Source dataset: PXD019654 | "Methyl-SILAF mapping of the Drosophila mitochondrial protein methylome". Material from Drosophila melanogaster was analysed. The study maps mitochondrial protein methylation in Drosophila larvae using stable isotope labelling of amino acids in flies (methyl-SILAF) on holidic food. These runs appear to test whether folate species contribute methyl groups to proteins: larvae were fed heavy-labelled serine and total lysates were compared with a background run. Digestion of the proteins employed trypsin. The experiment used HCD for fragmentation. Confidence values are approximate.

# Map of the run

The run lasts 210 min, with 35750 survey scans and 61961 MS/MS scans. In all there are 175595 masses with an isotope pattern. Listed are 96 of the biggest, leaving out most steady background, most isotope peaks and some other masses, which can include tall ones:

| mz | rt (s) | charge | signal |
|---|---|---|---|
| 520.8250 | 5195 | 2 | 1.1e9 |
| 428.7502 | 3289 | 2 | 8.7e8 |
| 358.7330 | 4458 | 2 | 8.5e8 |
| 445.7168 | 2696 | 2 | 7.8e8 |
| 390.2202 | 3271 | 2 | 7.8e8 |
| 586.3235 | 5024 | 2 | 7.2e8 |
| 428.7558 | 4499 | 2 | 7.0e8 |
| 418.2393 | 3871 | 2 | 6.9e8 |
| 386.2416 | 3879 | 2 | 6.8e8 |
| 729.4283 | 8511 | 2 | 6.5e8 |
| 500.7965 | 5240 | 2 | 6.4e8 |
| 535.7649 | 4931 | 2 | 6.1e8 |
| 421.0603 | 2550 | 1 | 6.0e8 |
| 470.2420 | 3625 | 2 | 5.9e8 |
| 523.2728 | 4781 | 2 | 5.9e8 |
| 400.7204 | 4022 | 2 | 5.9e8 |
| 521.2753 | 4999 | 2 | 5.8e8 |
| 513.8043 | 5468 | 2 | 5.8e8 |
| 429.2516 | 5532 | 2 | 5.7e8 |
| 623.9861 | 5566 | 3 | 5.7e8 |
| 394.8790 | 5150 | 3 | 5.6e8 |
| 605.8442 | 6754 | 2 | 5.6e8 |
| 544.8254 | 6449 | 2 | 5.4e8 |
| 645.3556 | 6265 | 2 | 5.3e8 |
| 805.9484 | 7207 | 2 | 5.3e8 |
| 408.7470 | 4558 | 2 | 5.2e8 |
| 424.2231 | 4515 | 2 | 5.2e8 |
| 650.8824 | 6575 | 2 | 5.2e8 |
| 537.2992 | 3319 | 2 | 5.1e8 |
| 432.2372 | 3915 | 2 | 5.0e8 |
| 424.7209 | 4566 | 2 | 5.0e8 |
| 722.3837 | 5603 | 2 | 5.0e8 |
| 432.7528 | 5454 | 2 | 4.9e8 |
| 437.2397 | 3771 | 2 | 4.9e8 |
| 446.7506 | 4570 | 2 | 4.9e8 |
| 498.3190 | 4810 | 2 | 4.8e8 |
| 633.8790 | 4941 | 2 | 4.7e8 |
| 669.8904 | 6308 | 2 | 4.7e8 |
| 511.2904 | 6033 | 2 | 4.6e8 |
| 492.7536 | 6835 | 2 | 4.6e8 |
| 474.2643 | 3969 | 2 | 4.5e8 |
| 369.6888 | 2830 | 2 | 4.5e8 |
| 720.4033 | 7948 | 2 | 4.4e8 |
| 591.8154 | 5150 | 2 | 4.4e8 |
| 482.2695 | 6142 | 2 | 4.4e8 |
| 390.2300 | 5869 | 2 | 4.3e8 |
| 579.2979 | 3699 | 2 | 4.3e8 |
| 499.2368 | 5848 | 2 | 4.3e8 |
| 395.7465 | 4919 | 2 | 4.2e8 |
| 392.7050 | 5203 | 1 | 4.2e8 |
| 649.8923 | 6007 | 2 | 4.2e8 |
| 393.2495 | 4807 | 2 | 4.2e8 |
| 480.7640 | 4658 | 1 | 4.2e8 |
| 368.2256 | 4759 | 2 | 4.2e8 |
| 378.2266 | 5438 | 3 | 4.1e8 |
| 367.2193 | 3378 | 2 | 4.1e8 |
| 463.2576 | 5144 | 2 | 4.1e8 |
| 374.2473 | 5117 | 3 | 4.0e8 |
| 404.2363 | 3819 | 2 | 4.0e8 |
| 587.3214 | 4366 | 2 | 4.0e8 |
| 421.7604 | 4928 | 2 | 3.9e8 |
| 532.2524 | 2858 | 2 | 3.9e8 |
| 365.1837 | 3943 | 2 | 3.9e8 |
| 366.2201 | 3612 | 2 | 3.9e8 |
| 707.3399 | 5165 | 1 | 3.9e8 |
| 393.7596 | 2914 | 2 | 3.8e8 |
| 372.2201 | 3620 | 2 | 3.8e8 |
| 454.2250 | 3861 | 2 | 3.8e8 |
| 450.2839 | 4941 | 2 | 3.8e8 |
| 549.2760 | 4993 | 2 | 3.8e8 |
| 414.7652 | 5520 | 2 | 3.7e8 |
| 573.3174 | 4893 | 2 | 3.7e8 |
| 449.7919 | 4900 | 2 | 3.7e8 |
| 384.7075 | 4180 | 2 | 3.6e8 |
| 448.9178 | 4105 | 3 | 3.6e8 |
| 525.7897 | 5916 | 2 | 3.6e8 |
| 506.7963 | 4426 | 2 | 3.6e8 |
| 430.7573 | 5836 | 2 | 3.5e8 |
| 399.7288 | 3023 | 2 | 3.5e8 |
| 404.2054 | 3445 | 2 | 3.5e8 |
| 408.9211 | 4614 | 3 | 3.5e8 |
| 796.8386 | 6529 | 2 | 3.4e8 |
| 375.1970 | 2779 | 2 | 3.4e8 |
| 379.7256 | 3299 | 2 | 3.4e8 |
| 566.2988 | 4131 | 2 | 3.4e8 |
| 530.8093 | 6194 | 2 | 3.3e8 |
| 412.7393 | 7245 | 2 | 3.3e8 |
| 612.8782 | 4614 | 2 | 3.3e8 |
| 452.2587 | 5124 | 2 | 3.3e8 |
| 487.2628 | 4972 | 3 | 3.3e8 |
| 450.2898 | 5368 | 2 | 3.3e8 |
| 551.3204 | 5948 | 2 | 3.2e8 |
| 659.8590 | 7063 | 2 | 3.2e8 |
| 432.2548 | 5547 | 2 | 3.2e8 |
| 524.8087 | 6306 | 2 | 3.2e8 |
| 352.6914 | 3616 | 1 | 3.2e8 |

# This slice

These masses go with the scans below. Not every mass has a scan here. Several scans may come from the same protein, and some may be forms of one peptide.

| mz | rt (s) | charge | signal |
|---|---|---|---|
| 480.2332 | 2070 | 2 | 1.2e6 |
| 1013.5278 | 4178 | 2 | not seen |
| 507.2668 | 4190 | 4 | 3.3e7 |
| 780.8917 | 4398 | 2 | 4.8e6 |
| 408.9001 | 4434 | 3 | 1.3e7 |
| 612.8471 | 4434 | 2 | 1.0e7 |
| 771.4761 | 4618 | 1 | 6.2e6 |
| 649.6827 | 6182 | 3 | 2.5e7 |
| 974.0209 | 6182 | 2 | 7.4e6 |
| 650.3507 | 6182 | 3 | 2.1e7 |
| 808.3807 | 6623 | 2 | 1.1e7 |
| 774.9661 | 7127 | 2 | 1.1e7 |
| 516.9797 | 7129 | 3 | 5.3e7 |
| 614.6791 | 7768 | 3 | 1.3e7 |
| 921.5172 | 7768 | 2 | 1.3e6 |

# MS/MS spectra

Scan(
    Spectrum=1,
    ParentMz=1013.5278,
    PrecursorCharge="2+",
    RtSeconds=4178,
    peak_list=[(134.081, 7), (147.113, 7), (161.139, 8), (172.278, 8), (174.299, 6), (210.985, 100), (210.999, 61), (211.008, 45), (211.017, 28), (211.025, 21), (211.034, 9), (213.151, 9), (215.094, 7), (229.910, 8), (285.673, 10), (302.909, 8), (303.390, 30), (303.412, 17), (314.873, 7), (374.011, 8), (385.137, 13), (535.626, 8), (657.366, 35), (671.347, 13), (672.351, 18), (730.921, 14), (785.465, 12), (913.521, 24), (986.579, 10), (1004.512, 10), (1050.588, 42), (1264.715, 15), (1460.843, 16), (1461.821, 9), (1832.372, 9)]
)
Interpretation: EGTDYPVTIHGAKPGQTVR
Posterior probability: 90%
Peak identities: 385.137 b4-H2O; 657.366 y6; 730.921 y14++; 785.465 y7; 913.521 y9; 1004.512 precursor-H2O++; 1050.588 y10; 1264.715 y12; 1460.843 y14

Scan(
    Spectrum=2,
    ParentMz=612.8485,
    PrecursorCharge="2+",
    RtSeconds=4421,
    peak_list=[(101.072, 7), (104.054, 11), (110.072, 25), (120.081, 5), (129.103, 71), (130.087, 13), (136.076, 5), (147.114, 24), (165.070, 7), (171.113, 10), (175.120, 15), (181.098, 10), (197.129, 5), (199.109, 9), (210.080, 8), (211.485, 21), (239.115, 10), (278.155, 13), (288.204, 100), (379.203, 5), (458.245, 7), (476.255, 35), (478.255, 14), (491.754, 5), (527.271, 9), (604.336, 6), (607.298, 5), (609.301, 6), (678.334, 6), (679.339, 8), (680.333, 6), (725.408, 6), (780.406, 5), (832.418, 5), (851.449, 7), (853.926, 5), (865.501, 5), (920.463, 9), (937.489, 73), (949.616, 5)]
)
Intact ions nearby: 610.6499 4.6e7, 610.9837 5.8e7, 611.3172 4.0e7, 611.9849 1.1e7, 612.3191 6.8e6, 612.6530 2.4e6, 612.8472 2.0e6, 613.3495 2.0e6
Interpretation: RGIANNVPDLR
Posterior probability: 90%
Peak identities: 175.120 y1; 288.204 y2; 604.336 precursor-NH3++; 609.301 b6-NH3; 725.408 b7; 920.463 b9-NH3; 937.489 b9

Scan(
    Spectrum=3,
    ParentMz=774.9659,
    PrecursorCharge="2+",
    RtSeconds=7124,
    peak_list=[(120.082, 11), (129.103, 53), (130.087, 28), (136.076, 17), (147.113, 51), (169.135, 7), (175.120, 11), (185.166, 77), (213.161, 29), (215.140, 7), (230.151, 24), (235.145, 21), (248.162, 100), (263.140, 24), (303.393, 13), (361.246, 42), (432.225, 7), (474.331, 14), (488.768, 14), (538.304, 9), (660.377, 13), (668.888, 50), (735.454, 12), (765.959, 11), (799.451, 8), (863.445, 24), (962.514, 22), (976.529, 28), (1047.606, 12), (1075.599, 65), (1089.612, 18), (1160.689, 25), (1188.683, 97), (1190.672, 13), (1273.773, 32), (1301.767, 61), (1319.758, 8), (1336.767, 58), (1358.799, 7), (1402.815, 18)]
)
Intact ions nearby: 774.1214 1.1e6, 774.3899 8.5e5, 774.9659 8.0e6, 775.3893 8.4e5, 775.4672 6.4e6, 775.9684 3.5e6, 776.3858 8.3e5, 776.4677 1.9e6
Interpretation: IVPFRGEYLLLTK
Posterior probability: 99%
Peak identities: 120.082 immonium F; 129.103 y1-H2O; 130.087 y1-NH3; 136.076 immonium Y; 147.113 y1; 185.166 a2; 213.161 b2; 215.140 internal-LT; 230.151 y2-H2O; 248.162 y2; 361.246 y3; 474.331 y4; 538.304 b9++; 660.377 y11-NH3++; 668.888 y11++; 765.959 precursor-H2O++; 799.451 b7; 962.514 b8; 1047.606 a9; 1075.599 b9; 1160.689 a10; 1188.683 b10; 1273.773 a11; 1301.767 b11; 1336.767 y11; 1402.815 b12

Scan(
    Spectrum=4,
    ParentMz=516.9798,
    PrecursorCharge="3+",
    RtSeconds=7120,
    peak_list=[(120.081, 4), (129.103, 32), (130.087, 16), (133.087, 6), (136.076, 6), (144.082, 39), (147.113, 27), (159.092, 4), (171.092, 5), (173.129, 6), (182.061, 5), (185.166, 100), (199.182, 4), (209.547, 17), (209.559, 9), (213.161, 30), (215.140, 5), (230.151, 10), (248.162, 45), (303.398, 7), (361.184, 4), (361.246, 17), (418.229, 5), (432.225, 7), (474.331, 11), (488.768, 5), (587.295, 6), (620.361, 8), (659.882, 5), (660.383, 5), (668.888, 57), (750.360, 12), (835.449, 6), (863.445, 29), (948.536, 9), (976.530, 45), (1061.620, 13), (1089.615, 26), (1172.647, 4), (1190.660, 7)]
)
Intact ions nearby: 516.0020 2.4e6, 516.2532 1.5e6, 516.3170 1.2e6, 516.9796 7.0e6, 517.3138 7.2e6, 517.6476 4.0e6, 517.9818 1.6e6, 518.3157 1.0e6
The same neutral mass as scan 3, at another charge and at about the same time. The peaks in common include scan 3's b2, y1, y2, y3, y4 and y11++.
Interpretation: IVPFRGEYLLLTK
Posterior probability: 99%
Peak identities: 120.081 immonium F; 129.103 y1-H2O; 130.087 y1-NH3; 136.076 immonium Y; 147.113 y1; 185.166 a2; 213.161 b2; 215.140 internal-LT; 230.151 y2-H2O; 248.162 y2; 361.246 y3; 474.331 y4; 587.295 internal-PFRGE; 620.361 y10++; 659.882 y11-H2O++; 660.383 y11-H2O++ M+1; 668.888 y11++; 750.360 internal-PFRGEY

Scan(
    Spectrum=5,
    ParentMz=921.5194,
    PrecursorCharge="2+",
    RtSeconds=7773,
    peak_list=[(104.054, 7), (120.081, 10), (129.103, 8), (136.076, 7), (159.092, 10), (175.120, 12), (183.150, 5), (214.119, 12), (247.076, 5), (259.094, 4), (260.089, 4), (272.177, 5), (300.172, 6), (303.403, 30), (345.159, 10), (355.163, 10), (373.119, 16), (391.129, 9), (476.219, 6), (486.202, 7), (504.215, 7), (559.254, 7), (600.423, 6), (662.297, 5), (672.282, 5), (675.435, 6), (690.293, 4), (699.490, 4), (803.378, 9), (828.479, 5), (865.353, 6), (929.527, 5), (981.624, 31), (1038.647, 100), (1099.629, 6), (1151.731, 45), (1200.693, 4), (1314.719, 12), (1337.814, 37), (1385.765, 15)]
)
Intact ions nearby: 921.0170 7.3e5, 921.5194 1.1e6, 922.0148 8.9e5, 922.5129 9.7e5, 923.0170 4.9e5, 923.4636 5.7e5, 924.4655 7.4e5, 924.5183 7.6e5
Interpretation: MDGSIWLGPNAVLALKR selected as M+1
Posterior probability: 99%
Peak identities: 104.054 immonium M; 159.092 immonium W; 175.120 y1; 247.076 b2; 260.089 internal-DGS; 272.177 internal-IW-CO; 300.172 internal-IW; 373.119 b4-H2O; 391.129 b4; 476.219 a5; 486.202 b5-H2O; 504.215 b5; 600.423 y5; 662.297 a6; 672.282 b6-H2O; 690.293 b6; 699.490 y6; 803.378 b7; 981.624 y9; 1038.647 y10; 1151.731 y11; 1337.814 y12

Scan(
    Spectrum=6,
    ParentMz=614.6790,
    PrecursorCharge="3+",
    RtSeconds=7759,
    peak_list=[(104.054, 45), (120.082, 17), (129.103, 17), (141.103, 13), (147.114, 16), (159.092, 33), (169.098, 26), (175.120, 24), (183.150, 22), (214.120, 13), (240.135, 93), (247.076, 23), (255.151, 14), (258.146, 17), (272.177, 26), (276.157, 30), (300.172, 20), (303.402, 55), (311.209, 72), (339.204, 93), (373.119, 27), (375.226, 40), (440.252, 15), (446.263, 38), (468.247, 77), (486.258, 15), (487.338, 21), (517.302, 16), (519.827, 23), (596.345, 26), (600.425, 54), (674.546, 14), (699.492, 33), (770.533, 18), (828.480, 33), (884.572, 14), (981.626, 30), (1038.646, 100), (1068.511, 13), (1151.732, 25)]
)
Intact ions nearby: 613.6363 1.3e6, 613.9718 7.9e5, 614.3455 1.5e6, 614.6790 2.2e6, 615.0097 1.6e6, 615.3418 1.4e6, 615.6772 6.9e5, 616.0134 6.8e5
Interpretation: MDGSIWLGPNAVLALKR selected as M+1
Posterior probability: 99%
Peak identities: 104.054 immonium M; 159.092 immonium W; 175.120 y1; 240.135 internal-GSI-H2O; 247.076 b2; 258.146 internal-GSI; 373.119 b4-H2O; 487.338 y4; 519.827 y10++; 600.425 y5; 699.492 y6; 770.533 y7; 884.572 y8; 981.626 y9; 1038.646 y10; 1151.732 y11

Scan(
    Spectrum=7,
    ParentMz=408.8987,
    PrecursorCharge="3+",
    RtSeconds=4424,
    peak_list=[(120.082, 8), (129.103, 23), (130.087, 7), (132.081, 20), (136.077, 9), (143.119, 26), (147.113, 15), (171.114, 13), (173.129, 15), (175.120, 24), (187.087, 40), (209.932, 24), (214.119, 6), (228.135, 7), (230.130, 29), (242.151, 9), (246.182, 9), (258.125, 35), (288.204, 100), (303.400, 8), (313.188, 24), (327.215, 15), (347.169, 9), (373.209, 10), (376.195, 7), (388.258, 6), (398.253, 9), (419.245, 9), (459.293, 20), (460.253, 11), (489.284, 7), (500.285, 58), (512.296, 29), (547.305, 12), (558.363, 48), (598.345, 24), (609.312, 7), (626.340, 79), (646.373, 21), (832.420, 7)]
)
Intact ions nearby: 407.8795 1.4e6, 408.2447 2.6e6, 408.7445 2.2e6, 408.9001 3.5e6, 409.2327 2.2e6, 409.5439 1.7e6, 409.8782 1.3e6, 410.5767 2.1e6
Interpretation: RGIANNVPDLR
Posterior probability: 99%
Peak identities: 175.120 y1; 242.151 internal-GIA; 288.204 y2; 327.215 b3; 398.253 b4; 500.285 y4; 512.296 b5; 598.345 a6; 609.312 b6-NH3; 626.340 b6

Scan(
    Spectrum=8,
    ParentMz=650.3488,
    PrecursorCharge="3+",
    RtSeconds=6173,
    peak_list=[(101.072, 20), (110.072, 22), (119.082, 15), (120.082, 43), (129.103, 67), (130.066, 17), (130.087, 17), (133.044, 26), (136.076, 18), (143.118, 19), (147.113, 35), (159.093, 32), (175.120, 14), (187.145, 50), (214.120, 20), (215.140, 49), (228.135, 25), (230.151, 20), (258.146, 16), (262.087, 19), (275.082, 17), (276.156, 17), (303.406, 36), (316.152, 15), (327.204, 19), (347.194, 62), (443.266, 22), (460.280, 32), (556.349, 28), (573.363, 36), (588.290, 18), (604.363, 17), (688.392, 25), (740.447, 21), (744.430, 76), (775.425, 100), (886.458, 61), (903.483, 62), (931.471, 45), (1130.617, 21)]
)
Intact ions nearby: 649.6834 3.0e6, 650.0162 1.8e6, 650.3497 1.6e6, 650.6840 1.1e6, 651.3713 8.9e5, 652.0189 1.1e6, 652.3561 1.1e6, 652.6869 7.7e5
Interpretation: TKNVLTC(cam)GGLQSDLLAEK selected as M+2
Posterior probability: 99%
Peak identities: 101.072 immonium Q; 129.103 y1-H2O; 130.087 y1-NH3; 133.044 immonium C(cam); 147.113 y1; 187.145 internal-LT-CO; 214.120 internal-NV; 215.140 internal-LT; 228.135 internal-GGL; 230.151 b2; 258.146 y2-H2O; 262.087 internal-TC(cam); 275.082 internal-C(cam)GG; 276.156 y2; 316.152 internal-SDL; 327.204 internal-NVL; 347.194 y3; 443.266 b4; 460.280 y4; 556.349 b5; 573.363 y5; 688.392 y6; 775.425 y7; 886.458 y8-NH3; 903.483 y8; 931.471 b9; 1130.617 y11

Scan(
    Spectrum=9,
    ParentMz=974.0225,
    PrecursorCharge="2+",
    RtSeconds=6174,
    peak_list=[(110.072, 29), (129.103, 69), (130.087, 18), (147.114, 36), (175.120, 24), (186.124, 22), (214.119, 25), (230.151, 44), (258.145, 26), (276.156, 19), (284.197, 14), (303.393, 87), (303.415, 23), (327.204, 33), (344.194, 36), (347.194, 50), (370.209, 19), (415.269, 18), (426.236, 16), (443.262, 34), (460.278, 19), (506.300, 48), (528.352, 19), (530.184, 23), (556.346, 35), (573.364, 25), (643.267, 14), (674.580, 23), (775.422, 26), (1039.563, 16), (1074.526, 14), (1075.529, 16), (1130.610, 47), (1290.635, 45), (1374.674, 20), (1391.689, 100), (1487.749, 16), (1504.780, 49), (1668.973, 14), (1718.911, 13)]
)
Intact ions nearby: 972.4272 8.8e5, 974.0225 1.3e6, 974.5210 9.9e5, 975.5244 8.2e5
Interpretation: TKNVLTC(cam)GGLQSDLLAEK
Posterior probability: 99%
Peak identities: 129.103 y1-H2O; 130.087 y1-NH3; 147.114 y1; 186.124 internal-NV-CO; 214.119 internal-NV; 230.151 b2; 258.145 y2-H2O; 276.156 y2; 327.204 internal-NVL; 344.194 b3; 347.194 y3; 415.269 a4; 426.236 b4-NH3; 443.262 b4; 460.278 y4; 528.352 a5; 556.346 b5; 573.364 y5; 775.422 y7; 1130.610 y11; 1290.635 y12; 1374.674 b13; 1391.689 y13; 1487.749 b14; 1504.780 y14

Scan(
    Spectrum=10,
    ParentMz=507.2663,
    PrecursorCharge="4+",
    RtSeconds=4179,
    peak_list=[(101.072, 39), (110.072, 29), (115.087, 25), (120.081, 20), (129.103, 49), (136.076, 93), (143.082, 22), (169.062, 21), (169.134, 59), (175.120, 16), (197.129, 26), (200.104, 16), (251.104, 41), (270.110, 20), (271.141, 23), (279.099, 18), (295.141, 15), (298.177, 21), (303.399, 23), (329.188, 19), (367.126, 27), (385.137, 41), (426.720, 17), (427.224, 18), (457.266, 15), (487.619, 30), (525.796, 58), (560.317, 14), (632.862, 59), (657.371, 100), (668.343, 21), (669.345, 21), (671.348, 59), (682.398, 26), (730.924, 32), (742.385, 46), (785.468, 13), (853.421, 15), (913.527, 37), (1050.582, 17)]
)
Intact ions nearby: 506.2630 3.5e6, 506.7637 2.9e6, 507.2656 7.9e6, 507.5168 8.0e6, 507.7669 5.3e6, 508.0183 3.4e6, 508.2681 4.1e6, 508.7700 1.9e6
The same neutral mass as scan 1, in a different charge state and at about the same time. Recurring here: that scan's y6, y7, y9, y10 and y14++.
Interpretation: EGTDYPVTIHGAKPGQTVR
Posterior probability: 99%
Peak identities: 101.072 immonium Q; 110.072 immonium H; 136.076 immonium Y; 169.062 b2-H2O; 169.134 internal-PV-CO; 175.120 y1; 197.129 internal-PV; 251.104 internal-DY-CO; 270.110 b3-H2O; 279.099 internal-DY; 298.177 internal-PVT; 329.188 y6++; 385.137 b4-H2O; 457.266 y9++; 487.619 y14+++; 525.796 y10++; 560.317 y5; 632.862 y12++; 657.371 y6; 682.398 y13++; 730.924 y14++; 785.468 y7; 913.527 y9; 1050.582 y10

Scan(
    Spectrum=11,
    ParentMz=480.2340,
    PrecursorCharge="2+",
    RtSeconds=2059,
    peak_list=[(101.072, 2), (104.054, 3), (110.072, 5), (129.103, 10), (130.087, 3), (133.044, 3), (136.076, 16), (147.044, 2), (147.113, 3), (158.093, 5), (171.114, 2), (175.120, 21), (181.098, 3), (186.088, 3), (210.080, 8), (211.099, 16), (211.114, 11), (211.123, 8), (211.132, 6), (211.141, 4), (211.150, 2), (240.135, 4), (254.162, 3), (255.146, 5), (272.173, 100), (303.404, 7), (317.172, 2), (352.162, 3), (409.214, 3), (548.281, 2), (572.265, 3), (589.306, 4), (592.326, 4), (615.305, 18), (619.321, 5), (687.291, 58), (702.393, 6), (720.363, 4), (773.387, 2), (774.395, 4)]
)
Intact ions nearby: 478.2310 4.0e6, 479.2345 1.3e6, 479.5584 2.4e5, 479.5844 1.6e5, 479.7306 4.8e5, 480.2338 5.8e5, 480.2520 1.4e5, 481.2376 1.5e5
Interpretation: TGC(cam)PRDPR selected as M+1
Posterior probability: 35%
Peak identities: 133.044 immonium C(cam); 158.093 y1-NH3; 175.120 y1; 254.162 y2-H2O; 255.146 y2-NH3; 272.173 y2; 572.265 b5; 687.291 b6

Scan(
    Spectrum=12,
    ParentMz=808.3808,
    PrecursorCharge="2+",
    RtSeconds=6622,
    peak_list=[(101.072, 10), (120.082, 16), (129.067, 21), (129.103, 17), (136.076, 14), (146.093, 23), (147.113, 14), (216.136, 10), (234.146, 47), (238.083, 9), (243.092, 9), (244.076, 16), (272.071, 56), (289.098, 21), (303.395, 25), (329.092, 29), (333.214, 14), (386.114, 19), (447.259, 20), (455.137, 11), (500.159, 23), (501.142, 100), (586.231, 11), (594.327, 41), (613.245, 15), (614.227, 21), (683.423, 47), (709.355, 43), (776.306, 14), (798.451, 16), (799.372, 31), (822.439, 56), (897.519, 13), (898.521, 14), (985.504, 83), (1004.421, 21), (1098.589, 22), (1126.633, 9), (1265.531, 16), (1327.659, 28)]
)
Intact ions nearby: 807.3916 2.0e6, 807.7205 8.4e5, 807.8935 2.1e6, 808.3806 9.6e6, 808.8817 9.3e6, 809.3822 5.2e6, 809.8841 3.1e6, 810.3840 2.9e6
Interpretation: QC(cam)GGDIYLDFNVSK
Posterior probability: 99%
Peak identities: 101.072 a1; 120.082 immonium F; 129.103 y1-H2O; 136.076 immonium Y; 147.113 y1; 216.136 y2-H2O; 234.146 y2; 272.071 b2-NH3; 289.098 b2; 329.092 b3-NH3; 333.214 y3; 386.114 b4-NH3; 447.259 y4; 500.159 b5-H2O; 501.142 b5-NH3; 594.327 y5; 613.245 b6-H2O; 614.227 b6-NH3; 709.355 y6; 776.306 b7-H2O; 799.372 precursor-H2O++; 822.439 y7; 985.504 y8; 1004.421 b9-H2O; 1098.589 y9; 1265.531 b11-H2O; 1327.659 y12

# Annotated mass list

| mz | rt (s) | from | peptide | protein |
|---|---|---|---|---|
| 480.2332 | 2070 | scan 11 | TGC(cam)PRDPR selected as M+1 (only a guess) | L2HGDH, if the peptide is right |
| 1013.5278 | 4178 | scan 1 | EGTDYPVTIHGAKPGQTVR | L2HGDH |
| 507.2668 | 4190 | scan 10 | EGTDYPVTIHGAKPGQTVR | L2HGDH |
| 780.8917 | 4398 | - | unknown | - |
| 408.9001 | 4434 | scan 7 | RGIANNVPDLR | L2HGDH |
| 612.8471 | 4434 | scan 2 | RGIANNVPDLR | L2HGDH |
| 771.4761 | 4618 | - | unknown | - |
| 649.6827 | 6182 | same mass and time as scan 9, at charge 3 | TKNVLTC(cam)GGLQSDLLAEK | L2HGDH |
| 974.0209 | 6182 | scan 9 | TKNVLTC(cam)GGLQSDLLAEK | L2HGDH |
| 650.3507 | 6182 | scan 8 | TKNVLTC(cam)GGLQSDLLAEK selected as M+2 | L2HGDH |
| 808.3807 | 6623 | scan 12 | QC(cam)GGDIYLDFNVSK | L2HGDH |
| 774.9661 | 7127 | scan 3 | IVPFRGEYLLLTK | L2HGDH |
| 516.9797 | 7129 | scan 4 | IVPFRGEYLLLTK | L2HGDH |
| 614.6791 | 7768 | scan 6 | MDGSIWLGPNAVLALKR selected as M+1 | L2HGDH |
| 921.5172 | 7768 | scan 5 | MDGSIWLGPNAVLALKR selected as M+1 | L2HGDH |

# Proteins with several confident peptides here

- Scans 1, 2, 3, 4, 5, 6, 7, 8, 9, 10 and 12: 6 peptides of L-2-hydroxyglutarate dehydrogenase, mitochondrial (L2HGDH, Q9VJ28). These scans cover residues 149-159, 202-215, 221-257, 266-278 and 307-323 of its 455 residues. Scan 11 may belong here too.